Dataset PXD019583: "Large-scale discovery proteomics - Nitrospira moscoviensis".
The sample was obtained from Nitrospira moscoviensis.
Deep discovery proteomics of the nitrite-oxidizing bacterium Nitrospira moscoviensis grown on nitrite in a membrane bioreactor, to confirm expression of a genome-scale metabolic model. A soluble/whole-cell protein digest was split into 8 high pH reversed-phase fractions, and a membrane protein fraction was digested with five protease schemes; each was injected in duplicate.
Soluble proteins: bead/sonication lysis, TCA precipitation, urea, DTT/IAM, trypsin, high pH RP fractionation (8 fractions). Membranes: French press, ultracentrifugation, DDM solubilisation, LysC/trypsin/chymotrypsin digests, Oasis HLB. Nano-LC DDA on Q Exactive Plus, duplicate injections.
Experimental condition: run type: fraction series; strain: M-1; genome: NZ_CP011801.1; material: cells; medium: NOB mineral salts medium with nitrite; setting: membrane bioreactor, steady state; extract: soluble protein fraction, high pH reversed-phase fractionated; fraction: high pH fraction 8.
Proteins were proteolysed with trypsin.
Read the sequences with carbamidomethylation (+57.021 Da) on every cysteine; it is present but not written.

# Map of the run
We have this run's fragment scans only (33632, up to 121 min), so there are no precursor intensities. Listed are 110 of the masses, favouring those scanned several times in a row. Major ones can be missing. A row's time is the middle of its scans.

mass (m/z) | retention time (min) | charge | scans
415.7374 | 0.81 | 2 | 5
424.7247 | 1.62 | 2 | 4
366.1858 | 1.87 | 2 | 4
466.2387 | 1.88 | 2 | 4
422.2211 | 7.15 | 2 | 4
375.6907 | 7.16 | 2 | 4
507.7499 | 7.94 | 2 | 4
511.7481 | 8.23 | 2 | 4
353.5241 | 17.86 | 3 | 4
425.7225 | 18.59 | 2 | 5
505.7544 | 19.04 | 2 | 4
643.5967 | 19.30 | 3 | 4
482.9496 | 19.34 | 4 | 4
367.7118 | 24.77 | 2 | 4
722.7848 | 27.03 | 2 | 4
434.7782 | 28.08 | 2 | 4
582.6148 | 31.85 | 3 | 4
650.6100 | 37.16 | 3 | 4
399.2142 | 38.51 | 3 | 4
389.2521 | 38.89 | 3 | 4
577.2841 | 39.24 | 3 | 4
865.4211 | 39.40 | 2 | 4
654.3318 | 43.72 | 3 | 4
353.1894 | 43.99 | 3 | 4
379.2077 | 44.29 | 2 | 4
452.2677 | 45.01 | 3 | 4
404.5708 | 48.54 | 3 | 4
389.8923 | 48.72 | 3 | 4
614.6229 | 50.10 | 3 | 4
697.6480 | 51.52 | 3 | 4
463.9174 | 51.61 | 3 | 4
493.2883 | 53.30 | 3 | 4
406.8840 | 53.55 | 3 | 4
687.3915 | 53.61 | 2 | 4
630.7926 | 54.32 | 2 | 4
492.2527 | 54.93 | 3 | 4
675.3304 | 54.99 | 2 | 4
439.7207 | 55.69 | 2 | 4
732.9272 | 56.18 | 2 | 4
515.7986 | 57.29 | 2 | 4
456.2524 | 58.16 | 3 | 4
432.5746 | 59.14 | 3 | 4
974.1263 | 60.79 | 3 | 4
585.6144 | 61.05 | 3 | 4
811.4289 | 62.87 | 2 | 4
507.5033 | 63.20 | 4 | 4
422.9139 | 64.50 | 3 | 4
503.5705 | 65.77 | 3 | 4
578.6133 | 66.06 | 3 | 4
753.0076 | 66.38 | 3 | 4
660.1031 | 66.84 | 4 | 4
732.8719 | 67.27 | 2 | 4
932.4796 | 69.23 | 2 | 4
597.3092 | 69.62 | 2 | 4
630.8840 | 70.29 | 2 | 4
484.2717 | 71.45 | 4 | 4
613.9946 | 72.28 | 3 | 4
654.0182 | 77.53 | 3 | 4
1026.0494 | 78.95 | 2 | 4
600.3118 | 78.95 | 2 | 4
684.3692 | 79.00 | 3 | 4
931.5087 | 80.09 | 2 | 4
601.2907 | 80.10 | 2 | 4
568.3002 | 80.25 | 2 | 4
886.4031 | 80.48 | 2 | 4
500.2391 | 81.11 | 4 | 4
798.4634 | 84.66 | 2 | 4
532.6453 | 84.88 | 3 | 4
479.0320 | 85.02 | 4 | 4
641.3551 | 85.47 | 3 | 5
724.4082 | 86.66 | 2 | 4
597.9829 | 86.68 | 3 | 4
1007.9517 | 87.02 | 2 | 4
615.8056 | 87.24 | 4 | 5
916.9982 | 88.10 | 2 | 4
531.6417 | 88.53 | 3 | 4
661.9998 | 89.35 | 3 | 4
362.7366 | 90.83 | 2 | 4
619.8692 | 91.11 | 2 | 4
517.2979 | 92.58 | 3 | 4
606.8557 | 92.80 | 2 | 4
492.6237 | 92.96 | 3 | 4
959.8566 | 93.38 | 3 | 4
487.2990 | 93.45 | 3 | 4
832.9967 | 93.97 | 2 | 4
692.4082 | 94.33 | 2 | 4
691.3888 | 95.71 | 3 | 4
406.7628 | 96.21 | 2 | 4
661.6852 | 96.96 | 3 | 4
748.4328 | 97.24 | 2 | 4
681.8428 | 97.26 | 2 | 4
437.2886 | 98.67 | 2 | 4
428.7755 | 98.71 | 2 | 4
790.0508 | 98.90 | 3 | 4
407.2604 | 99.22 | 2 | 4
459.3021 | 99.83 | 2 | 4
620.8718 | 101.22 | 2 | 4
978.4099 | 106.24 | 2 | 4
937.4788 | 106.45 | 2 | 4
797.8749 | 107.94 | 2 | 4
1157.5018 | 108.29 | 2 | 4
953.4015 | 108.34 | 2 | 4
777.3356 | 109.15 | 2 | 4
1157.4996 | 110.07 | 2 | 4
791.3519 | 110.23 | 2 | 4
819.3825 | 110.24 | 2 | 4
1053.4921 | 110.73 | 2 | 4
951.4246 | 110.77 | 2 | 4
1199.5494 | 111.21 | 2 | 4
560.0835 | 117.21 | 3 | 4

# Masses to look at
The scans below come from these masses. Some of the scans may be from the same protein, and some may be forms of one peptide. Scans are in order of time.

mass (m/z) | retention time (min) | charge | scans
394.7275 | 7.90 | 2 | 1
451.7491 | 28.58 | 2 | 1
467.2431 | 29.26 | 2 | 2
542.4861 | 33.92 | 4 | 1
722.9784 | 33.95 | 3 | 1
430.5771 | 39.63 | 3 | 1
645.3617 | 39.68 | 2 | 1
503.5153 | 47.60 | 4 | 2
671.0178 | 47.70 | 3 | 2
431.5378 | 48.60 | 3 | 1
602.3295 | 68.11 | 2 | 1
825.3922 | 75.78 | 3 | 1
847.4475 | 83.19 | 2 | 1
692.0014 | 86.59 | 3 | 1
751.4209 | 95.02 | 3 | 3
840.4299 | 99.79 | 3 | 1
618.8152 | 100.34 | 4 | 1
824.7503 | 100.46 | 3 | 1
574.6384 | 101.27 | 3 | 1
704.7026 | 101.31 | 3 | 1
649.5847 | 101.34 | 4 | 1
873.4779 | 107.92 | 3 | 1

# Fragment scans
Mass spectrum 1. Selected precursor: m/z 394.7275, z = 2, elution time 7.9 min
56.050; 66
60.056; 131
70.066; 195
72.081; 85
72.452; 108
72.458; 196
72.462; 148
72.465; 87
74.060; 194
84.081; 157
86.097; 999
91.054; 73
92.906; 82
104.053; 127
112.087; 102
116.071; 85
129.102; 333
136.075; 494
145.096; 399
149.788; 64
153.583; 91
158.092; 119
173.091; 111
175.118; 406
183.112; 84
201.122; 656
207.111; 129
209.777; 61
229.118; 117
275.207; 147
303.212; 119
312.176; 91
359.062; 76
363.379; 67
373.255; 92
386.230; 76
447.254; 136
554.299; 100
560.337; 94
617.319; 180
Peak labels: y2+ = 275.207, y4+ = 447.254, y5+ = 560.337, b2+ = 229.118, y1-H2O+ = 129.102, a2+ = 201.122, imm. K-NH3 = 84.081, imm. L/I = 86.097
Best candidate: DLIGDKK
Match probability: 90%
From: Chromosomal replication initiator protein DnaA (dnaA, A0A0K2G696)

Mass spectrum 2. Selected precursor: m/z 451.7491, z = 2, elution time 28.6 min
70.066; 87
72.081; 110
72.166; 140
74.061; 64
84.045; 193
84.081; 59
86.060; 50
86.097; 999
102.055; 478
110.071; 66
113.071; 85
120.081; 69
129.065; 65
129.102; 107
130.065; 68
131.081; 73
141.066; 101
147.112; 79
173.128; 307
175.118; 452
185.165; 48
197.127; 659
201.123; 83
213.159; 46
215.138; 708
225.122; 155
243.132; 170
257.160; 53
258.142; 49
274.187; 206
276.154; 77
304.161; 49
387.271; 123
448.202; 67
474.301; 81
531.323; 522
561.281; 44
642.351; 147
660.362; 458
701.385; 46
Peak labels: y1+ = 175.118, y2+ = 274.187, y3+ = 387.271, y4+ = 474.301, y5+ = 531.323, y6+ = 660.362, b2+ = 243.132, y2-NH3+ = 257.160, y6-H2O+ = 642.351, b2-H2O+ = 225.122, a1+ = 102.055, a2+ = 215.138, SL-CO internal = 173.128, LV-CO internal = 185.165, SL internal = 201.123, LV internal = 213.159, GSL internal = 258.142, imm. V = 72.081, imm. E-H2O = 84.045, imm. L/I = 86.097
Best candidate: ELEGSLVR
Match probability: 99%
From: Chromosomal replication initiator protein DnaA (dnaA, A0A0K2G696)

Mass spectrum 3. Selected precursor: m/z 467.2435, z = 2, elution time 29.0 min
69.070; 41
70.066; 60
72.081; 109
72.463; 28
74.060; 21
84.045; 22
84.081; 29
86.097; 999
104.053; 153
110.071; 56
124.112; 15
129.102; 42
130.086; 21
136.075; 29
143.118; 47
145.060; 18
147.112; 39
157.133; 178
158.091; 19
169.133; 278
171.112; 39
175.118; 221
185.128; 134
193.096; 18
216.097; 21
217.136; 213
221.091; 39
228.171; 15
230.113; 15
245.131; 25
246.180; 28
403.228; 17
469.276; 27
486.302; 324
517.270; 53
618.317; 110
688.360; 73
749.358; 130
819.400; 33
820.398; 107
Peak labels: y1+ = 175.118, y3+ = 403.228, y4+ = 517.270, y5+ = 618.317, y6+ = 749.358, y7+ = 820.398, b2+ = 185.128, y1-NH3+ = 158.091, a2+ = 157.133, TN internal = 216.097, imm. T = 74.060, imm. L/I = 86.097, imm. M = 104.053
Best candidate: IAMTNIDR
Match probability: 99%
From: tRNA (adenine(58)-N(1))-methyltransferase TrmI (trmI, A0A0K2G779)

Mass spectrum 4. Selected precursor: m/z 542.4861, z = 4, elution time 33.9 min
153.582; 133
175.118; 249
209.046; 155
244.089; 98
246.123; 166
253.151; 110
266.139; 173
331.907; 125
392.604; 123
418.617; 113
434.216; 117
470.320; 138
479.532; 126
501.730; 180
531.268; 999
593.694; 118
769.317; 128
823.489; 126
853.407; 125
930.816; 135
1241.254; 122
Peak labels: y1+ = 175.118, y4+ = 434.216, y5+ = 531.268, y5++ = 266.139, y8+ = 853.407, y13+++ = 479.532, y14++ = 769.317, b3+ = 244.089
Best candidate: AGDCLLTHDDTDQGHPMAGR
Match probability: 90%
From: Fe2OG dioxygenase domain-containing protein (NITMOv2_3669, A0A0K2GGJ4)

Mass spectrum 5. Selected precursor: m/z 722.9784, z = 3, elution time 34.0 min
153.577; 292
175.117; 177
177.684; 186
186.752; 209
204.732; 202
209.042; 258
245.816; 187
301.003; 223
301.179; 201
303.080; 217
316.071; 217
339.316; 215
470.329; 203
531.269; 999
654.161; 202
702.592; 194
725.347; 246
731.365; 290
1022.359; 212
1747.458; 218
Peak labels: y1+ = 175.117, y5+ = 531.269, y7+ = 725.347
Best candidate: AGDCLLTHDDTDQGHPMAGR
Match probability: 60%
From: Fe2OG dioxygenase domain-containing protein (NITMOv2_3669, A0A0K2GGJ4), if the peptide is right

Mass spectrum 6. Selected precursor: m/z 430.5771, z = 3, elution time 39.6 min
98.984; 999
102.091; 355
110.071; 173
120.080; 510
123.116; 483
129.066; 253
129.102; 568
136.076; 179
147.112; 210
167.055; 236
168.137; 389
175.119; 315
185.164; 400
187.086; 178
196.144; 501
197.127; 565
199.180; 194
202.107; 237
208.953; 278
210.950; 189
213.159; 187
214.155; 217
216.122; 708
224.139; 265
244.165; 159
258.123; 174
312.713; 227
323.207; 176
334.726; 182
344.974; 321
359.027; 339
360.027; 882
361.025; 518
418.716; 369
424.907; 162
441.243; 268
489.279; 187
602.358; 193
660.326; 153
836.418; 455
Peak labels: y1+ = 147.112, y2+ = 244.165, y7+ = 836.418, y7++ = 418.716, y1-H2O+ = 129.102, b2-H2O+ = 224.139, b3-H2O+ = 323.207, b8-H2O++ = 441.243, a2+ = 214.155, parent-NH3+++ = 424.907, imm. F = 120.080
Best candidate: QIVLSSDRFPK
Match probability: 90%
From: Chromosomal replication initiator protein DnaA (dnaA, A0A0K2G696)

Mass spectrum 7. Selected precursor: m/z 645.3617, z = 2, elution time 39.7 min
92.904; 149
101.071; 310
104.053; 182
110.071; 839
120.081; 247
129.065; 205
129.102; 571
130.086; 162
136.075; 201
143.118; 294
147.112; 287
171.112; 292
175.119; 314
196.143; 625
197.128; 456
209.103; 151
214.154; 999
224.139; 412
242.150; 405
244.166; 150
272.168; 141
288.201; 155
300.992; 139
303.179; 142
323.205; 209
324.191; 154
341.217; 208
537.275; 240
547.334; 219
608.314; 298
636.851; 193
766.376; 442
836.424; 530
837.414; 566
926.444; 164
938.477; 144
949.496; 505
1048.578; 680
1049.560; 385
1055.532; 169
Same neutral mass as scan 6, in a different charge state and at about the same time. Shared peaks include that scan's y1+, y2+ and y7+.
Peak labels: y1+ = 147.112, y2+ = 244.166, y4+ = 547.334, y7+ = 836.424, y8+ = 949.496, y9+ = 1048.578, b2+ = 242.150, b3+ = 341.217, y1-H2O+ = 129.102, y1-NH3+ = 130.086, b2-H2O+ = 224.139, b3-H2O+ = 323.205, b3-NH3+ = 324.191, a1+ = 101.071, a2+ = 214.154, parent-NH3++ = 636.851, imm. F = 120.081
Best candidate: QIVLSSDRFPK
Match probability: 99%
From: Chromosomal replication initiator protein DnaA (dnaA, A0A0K2G696)

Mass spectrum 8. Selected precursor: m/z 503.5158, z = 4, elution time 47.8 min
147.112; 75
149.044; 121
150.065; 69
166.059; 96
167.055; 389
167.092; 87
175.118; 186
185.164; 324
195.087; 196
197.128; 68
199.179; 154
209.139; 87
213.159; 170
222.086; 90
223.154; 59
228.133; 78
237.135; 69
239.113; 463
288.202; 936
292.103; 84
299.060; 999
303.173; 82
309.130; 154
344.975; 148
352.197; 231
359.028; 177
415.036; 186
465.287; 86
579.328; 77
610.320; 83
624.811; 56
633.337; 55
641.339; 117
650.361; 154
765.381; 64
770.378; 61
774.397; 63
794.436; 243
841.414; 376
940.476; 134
Peak labels: y1+ = 175.118, y2+ = 288.202, y5+ = 641.339, y6+ = 770.378, y7+ = 841.414, y8+ = 940.476, y11++ = 624.811, b2+ = 239.113, b3+ = 352.197, b4+ = 465.287, b5+ = 579.328, b6+ = 650.361, y14-NH3++ = 765.381, b6-NH3+ = 633.337, HV-CO internal = 209.139, LN internal = 228.133, HV internal = 237.135, GNH internal = 309.130
Best candidate: THLLNAIGNHVAEHTDLR
Match probability: 99%
From: Chromosomal replication initiator protein DnaA (dnaA, A0A0K2G696)

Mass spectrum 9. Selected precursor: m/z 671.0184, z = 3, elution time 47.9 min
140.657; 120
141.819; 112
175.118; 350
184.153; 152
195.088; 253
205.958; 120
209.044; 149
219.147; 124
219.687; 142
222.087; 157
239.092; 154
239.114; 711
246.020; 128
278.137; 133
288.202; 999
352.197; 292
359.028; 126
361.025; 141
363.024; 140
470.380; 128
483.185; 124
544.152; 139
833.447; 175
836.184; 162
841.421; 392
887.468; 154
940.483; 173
The same neutral mass as scan 8, at another charge and at about the same time. The peaks in common include scan 8's b2+, b3+, y1+, y2+, y7+ and y8+.
Peak labels: y1+ = 175.118, y2+ = 288.202, y7+ = 841.421, y8+ = 940.483, b2+ = 239.114, b3+ = 352.197, EHTD internal = 483.185
Best candidate: THLLNAIGNHVAEHTDLR
Match probability: 90%
From: Chromosomal replication initiator protein DnaA (dnaA, A0A0K2G696)

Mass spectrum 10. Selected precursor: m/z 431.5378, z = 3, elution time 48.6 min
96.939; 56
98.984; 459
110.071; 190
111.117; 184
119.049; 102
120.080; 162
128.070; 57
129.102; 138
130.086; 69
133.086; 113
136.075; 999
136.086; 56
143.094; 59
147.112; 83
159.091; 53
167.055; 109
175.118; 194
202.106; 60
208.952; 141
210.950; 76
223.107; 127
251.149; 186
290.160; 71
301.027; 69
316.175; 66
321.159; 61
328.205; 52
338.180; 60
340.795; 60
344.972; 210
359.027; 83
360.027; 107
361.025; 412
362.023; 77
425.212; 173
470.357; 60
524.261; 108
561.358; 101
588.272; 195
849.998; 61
Peak labels: y1+ = 175.118, y2+ = 338.180, y3+ = 425.212, y4+ = 588.272, b2+ = 251.149, b3-H2O+ = 290.160, b5-H2O+ = 524.261, imm. H = 110.071, imm. F = 120.080, imm. Y = 136.075
Best candidate: HLGFSYYSYR
Match probability: 99%
From: Fe2OG dioxygenase domain-containing protein (NITMOv2_3669, A0A0K2GGJ4)

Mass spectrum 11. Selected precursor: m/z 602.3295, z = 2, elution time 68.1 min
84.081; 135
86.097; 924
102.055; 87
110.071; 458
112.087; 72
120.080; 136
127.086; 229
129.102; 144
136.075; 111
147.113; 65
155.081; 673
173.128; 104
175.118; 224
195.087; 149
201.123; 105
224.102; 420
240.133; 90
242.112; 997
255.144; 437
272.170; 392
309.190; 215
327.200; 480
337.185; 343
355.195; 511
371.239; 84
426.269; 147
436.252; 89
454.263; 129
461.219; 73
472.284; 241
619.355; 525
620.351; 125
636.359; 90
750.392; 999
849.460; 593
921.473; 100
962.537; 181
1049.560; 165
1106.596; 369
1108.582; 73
Peak labels: y1+ = 175.118, y2+ = 272.170, y3+ = 371.239, y4+ = 472.284, y5+ = 619.355, y6+ = 750.392, y7+ = 849.460, y8+ = 962.537, y10+ = 1106.596, b2+ = 155.081, b3+ = 242.112, b4+ = 355.195, b5+ = 454.263, y2-NH3+ = 255.144, b3-H2O+ = 224.102, b4-H2O+ = 337.185, b5-H2O+ = 436.252, a2+ = 127.086, a4+ = 327.200, a5+ = 426.269, SL-CO internal = 173.128, SL internal = 201.123, imm. L/I = 86.097, imm. R-NH3 = 112.087, imm. F = 120.080
Best candidate: PGSLVMFTVPR
Match probability: 99%
From: Fe2OG dioxygenase domain-containing protein (NITMOv2_3669, A0A0K2GGJ4)

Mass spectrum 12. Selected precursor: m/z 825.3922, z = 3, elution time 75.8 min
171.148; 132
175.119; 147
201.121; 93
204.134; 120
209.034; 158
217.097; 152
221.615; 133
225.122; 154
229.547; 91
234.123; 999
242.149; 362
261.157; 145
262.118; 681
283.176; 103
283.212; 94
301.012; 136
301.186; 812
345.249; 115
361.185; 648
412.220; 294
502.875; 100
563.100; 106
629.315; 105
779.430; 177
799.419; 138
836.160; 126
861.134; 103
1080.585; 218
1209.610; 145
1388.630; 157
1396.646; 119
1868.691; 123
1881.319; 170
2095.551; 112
Peak labels: y2+ = 204.134, y3+ = 301.186, b2+ = 262.118, b3+ = 361.185, y3-H2O+ = 283.176, y4-NH3+ = 412.220, a2+ = 234.123, AVA internal = 242.149
Best candidate: NFVVGAGNQFAHAACMAVAEQPGK
Match probability: 90%
From: Chromosomal replication initiator protein DnaA (dnaA, A0A0K2G696)

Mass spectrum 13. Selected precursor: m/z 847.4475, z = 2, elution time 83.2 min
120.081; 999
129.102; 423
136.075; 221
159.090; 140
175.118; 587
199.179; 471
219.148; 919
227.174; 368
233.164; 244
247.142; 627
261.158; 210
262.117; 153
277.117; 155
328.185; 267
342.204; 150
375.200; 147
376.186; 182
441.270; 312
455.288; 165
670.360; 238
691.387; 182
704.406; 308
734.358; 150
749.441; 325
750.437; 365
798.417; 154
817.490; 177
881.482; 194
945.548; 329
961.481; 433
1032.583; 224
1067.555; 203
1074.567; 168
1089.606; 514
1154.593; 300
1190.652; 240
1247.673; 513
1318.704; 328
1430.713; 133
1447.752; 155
Peak labels: y1+ = 175.118, y6+ = 704.406, y7+ = 817.490, y9+ = 945.548, y10+ = 1032.583, y11+ = 1089.606, y12+ = 1190.652, y13+ = 1247.673, y14+ = 1318.704, y15+ = 1447.752, b2+ = 247.142, b3+ = 376.186, y15-NH3+ = 1430.713, a2+ = 219.148, LL-CO internal = 199.179, LL internal = 227.174, FE internal = 277.117, imm. F = 120.081
Best candidate: VFEAGTGSGALTMALLR
Match probability: 99%
From: tRNA (adenine(58)-N(1))-methyltransferase TrmI (trmI, A0A0K2G779)

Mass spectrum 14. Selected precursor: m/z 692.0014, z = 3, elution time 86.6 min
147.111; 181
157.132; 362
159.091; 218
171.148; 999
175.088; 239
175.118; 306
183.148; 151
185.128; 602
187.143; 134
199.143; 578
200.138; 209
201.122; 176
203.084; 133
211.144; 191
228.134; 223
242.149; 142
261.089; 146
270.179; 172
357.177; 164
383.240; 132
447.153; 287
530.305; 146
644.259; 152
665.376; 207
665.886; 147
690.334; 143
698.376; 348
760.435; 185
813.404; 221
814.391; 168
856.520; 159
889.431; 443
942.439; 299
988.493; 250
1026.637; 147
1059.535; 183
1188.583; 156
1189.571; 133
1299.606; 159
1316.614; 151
Peak labels: y1+ = 147.111, y3+ = 383.240, y4+ = 530.305, y7+ = 889.431, y8+ = 988.493, y9+ = 1059.535, y10+ = 1188.583, b2+ = 199.143, b3+ = 270.179, y11-NH3+ = 1299.606, a2+ = 171.148, DIQ internal = 357.177, AMED internal = 447.153
Best candidate: VVAMEDIQEAVCAQFHVK
Match probability: 90%
From: Chromosomal replication initiator protein DnaA (dnaA, A0A0K2G696)

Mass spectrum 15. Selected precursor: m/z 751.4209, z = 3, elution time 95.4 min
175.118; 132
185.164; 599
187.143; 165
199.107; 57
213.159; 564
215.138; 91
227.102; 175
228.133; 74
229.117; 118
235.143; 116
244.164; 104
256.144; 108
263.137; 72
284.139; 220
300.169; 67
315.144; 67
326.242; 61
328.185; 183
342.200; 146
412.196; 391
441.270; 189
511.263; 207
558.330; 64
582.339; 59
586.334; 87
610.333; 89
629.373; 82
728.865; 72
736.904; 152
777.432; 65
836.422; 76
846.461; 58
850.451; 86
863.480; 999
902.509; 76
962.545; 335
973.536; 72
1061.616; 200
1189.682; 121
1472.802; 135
Peak labels: y1+ = 175.118, y5+ = 558.330, y6+ = 629.373, y8+ = 863.480, y9+ = 962.545, y10+ = 1061.616, y11+ = 1189.682, y13+ = 1472.802, y13++ = 736.904, b2+ = 213.159, b3+ = 326.242, b4+ = 441.270, y8-NH3+ = 846.461, a2+ = 185.164, PE-CO internal = 199.107, PE internal = 227.102, QV internal = 228.133, LD internal = 229.117, PW-CO internal = 256.144, PW internal = 284.139, WQ internal = 315.144, VLD internal = 328.185, LDL internal = 342.200, PWQ internal = 412.196, PWQV internal = 511.263, PWQVV internal = 610.333
Best candidate: IVLDLPEPWQVVPHAAQALR
Match probability: 99%
From: tRNA (adenine(58)-N(1))-methyltransferase TrmI (trmI, A0A0K2G779)

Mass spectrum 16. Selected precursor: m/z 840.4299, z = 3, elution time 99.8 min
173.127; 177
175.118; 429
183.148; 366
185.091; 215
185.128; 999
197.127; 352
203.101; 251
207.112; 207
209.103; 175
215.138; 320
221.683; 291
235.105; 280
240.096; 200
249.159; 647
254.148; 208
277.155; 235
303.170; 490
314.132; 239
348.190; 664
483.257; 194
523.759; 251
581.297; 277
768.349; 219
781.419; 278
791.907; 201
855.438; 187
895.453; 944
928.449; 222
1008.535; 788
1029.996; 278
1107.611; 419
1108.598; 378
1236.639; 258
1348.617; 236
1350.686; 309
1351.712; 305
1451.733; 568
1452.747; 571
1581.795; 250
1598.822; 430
Peak labels: y4+ = 581.297, y6+ = 781.419, y7+ = 895.453, y8+ = 1008.535, y9+ = 1107.611, y10+ = 1236.639, y11+ = 1350.686, y12+ = 1451.733, y13+ = 1598.822, y15++ = 928.449, b2+ = 185.128, b3+ = 348.190, y13-NH3+ = 1581.795, y14-NH3++ = 855.438, TT-H2O internal = 185.091, LT-H2O internal = 197.127, TT internal = 203.101, AY-CO internal = 207.112, LT internal = 215.138, AY internal = 235.105, y12+ iso1 = 1452.747
Best candidate: IAYLTTEQFTNEVINSIRYDK with an M+1 precursor
Match probability: 99%
From: Chromosomal replication initiator protein DnaA (dnaA, A0A0K2G696)

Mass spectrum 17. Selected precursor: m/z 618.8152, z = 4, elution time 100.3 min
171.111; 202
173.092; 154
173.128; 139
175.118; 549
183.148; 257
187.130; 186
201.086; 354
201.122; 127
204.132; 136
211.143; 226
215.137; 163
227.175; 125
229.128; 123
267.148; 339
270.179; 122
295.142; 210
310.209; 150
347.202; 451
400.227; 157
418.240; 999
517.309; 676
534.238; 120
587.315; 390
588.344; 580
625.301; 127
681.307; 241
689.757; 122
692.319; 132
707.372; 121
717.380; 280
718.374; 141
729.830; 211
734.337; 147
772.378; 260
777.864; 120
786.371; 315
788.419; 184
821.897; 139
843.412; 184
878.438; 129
Peak labels: y1+ = 175.118, y3+ = 347.202, y4+ = 418.240, y5+ = 517.309, y6+ = 588.344, y7+ = 717.380, y8+ = 788.419, b2+ = 295.142, b11++ = 681.307, b12++ = 729.830, b13++ = 786.371, b15++ = 878.438, y2-NH3+ = 229.128, y4-H2O+ = 400.227, a2+ = 267.148, AV internal = 171.111, AT internal = 173.092, PL-CO internal = 183.148, AE internal = 201.086, PL internal = 211.143, LL internal = 227.175
Best candidate: FFGDWLHTHYGPLLAEAVATAR
Match probability: 99%
From: Chromosomal replication initiator protein DnaA (dnaA, A0A0K2G696)

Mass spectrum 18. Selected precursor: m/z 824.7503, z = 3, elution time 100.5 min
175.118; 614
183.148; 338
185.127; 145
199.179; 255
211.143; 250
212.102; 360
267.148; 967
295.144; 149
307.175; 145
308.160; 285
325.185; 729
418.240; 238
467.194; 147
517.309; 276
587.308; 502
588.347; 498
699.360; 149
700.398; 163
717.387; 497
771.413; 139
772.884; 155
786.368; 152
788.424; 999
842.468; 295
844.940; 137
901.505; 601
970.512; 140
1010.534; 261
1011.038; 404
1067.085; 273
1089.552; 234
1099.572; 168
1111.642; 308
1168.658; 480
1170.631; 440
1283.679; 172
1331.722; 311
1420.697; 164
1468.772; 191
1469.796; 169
The same neutral mass as scan 17, at another charge and at about the same time. Shared peaks include that scan's b2+, b13++, y1+, y4+, y5+, y6+, y7+ and y8+.
Peak labels: y1+ = 175.118, y4+ = 418.240, y5+ = 517.309, y6+ = 588.347, y7+ = 717.387, y8+ = 788.424, y9+ = 901.505, y11+ = 1111.642, y12+ = 1168.658, y13+ = 1331.722, y14+ = 1468.772, y20++ = 1089.552, b2+ = 295.144, b4+ = 467.194, b13++ = 786.368, y16-H2O++ = 844.940, a2+ = 267.148, PL-CO internal = 183.148, LA internal = 185.127, PL internal = 211.143
Best candidate: FFGDWLHTHYGPLLAEAVATAR
Match probability: 99%
From: Chromosomal replication initiator protein DnaA (dnaA, A0A0K2G696)

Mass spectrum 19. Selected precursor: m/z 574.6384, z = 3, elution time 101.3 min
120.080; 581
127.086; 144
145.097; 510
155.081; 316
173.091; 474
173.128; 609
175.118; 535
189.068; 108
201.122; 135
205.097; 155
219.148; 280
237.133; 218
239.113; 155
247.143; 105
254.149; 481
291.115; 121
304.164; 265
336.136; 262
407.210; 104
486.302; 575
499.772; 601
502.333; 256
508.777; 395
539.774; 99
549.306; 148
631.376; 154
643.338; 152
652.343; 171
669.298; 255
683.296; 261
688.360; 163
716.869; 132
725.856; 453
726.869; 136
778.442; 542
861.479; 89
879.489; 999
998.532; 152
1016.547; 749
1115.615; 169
Peak labels: y1+ = 175.118, y4+ = 502.333, y5+ = 631.376, y6+ = 778.442, y7+ = 879.489, y8+ = 1016.547, y8++ = 508.777, y9+ = 1115.615, y11++ = 652.343, b2+ = 173.091, y7-H2O+ = 861.479, y8-H2O+ = 998.532, y8-H2O++ = 499.772, y9-H2O++ = 549.306, y11-H2O++ = 643.338, y12-H2O++ = 716.869, b2-H2O+ = 155.081, b3-H2O+ = 254.149, a2+ = 145.097, TV-CO internal = 173.128, GM internal = 189.068, TV internal = 201.122, FG internal = 205.097, VF-CO internal = 219.148, VH internal = 237.133, HT internal = 239.113, VF internal = 247.143, VFG internal = 304.164, FGM internal = 336.136, imm. F = 120.080
Best candidate: ATVFGMVHTFETLLR
Match probability: 99%
From: tRNA (adenine(58)-N(1))-methyltransferase TrmI (trmI, A0A0K2G779)

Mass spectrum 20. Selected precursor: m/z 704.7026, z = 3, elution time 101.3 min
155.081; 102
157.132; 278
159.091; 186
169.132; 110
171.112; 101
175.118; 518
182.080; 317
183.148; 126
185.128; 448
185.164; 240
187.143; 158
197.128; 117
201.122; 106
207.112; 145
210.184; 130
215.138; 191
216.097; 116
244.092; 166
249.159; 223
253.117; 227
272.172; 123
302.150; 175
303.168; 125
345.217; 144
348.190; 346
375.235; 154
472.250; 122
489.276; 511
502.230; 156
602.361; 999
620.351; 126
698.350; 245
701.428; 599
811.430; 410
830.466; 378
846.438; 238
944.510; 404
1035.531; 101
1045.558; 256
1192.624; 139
Peak labels: y1+ = 175.118, y3+ = 375.235, y4+ = 489.276, y5+ = 602.361, y6+ = 701.428, y7+ = 830.466, y8+ = 944.510, y9+ = 1045.558, y10+ = 1192.624, b2+ = 185.128, b3+ = 348.190, y4-NH3+ = 472.250, a2+ = 157.132, LT-CO internal = 187.143, LT-H2O internal = 197.128, SI internal = 201.122, LT internal = 215.138, TN internal = 216.097, NE internal = 244.092
Best candidate: IAYLTTEQFTNEVINSIR
Match probability: 99%
From: Chromosomal replication initiator protein DnaA (dnaA, A0A0K2G696)

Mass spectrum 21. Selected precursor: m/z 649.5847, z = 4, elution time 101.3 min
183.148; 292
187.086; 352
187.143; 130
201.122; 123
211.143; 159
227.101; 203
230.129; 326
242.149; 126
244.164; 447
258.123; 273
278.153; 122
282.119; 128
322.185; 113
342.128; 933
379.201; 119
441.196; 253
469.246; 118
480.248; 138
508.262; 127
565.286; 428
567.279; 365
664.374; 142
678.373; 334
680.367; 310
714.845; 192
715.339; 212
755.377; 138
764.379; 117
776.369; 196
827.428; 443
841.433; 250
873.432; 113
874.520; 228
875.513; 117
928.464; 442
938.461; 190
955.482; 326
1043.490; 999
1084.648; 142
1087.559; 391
Peak labels: y2+ = 278.153, y3+ = 379.201, y4+ = 480.248, y5+ = 567.279, y6+ = 680.367, y7+ = 827.428, y8+ = 955.482, b8+ = 873.432, b10+ = 1087.559, b13++ = 714.845, b14++ = 764.379, y8-NH3+ = 938.461, y8-H2O++ = 469.246, b14-H2O++ = 755.377, PED internal = 342.128, PEDV internal = 441.196
Best candidate: KKSEDEGVTLPEDVIQFLSTTMK
Match probability: 99%
From: Chromosomal replication initiator protein DnaA (dnaA, A0A0K2G696)

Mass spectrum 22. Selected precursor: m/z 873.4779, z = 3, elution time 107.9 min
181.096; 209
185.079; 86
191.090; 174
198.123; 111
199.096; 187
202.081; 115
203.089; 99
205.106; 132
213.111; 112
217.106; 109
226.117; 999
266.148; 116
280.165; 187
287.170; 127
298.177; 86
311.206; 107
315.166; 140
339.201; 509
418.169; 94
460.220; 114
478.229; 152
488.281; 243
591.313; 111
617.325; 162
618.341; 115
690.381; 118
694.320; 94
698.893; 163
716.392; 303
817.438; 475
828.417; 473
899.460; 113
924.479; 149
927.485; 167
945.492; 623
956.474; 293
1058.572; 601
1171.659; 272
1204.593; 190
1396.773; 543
Peak labels: y4+ = 488.281, y5+ = 617.325, y6+ = 716.392, y7+ = 817.438, y8+ = 945.492, y9+ = 1058.572, y10+ = 1171.659, y12+ = 1396.773, y12++ = 698.893, b3+ = 202.081, b4+ = 315.166, b5+ = 478.229, b6+ = 591.313, b9+ = 924.479, y8-H2O+ = 927.485, y12-NH3++ = 690.381, b5-H2O+ = 460.220, a4+ = 287.170, PQ-CO internal = 198.123, PQ internal = 226.117, VPT-H2O internal = 280.165, VPT internal = 298.177, PQI internal = 339.201
Best candidate: SGGLYLSFVPTVPQIIQTVEALER with an M+1 precursor
Match probability: 99%
From: tRNA (adenine(58)-N(1))-methyltransferase TrmI (trmI, A0A0K2G779)

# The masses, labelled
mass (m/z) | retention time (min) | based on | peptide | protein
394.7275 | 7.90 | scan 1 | DLIGDKK | dnaA
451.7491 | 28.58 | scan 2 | ELEGSLVR | dnaA
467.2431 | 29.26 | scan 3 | IAMTNIDR | trmI
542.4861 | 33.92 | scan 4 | AGDCLLTHDDTDQGHPMAGR | Fe2OG dioxygenase domain-containing protein (A0A0K2GGJ4)
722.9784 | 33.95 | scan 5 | AGDCLLTHDDTDQGHPMAGR (uncertain) | Fe2OG dioxygenase domain-containing protein (A0A0K2GGJ4), if the peptide is right
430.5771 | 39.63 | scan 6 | QIVLSSDRFPK | dnaA
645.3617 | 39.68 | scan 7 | QIVLSSDRFPK | dnaA
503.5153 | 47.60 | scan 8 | THLLNAIGNHVAEHTDLR | dnaA
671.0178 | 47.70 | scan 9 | THLLNAIGNHVAEHTDLR | dnaA
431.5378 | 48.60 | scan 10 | HLGFSYYSYR | Fe2OG dioxygenase domain-containing protein (A0A0K2GGJ4)
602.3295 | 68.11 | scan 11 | PGSLVMFTVPR | Fe2OG dioxygenase domain-containing protein (A0A0K2GGJ4)
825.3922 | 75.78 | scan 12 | NFVVGAGNQFAHAACMAVAEQPGK | dnaA
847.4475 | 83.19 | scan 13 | VFEAGTGSGALTMALLR | trmI
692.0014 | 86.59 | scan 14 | VVAMEDIQEAVCAQFHVK | dnaA
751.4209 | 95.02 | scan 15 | IVLDLPEPWQVVPHAAQALR | trmI
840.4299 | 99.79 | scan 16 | IAYLTTEQFTNEVINSIRYDK with an M+1 precursor | dnaA
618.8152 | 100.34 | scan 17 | FFGDWLHTHYGPLLAEAVATAR | dnaA
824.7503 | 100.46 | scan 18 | FFGDWLHTHYGPLLAEAVATAR | dnaA
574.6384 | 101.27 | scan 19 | ATVFGMVHTFETLLR | trmI
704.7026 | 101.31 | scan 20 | IAYLTTEQFTNEVINSIR | dnaA
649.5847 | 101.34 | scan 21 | KKSEDEGVTLPEDVIQFLSTTMK | dnaA
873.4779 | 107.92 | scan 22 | SGGLYLSFVPTVPQIIQTVEALER with an M+1 precursor | trmI

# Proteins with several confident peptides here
- Scans 1, 2, 6, 7, 8, 9, 12, 14, 16, 17, 18, 20 and 21: 10 peptides of Chromosomal replication initiator protein DnaA (dnaA, A0A0K2G696). These scans cover residues 48-69, 120-143, 159-197, 242-252, 287-309, 314-321, 344-350 and 352-369 of its 447 residues.
- Scans 3, 13, 15, 19 and 22: 5 peptides of tRNA (adenine(58)-N(1))-methyltransferase TrmI (trmI, A0A0K2G779). These scans cover residues 100-116, 136-143 and 174-232 of its 292 residues.
- Scans 4, 10 and 11: 3 peptides of Fe2OG dioxygenase domain-containing protein (NITMOv2_3669, A0A0K2GGJ4). These scans cover residues 106-135 and 186-196 of its 227 residues. Scan 5 may belong here too.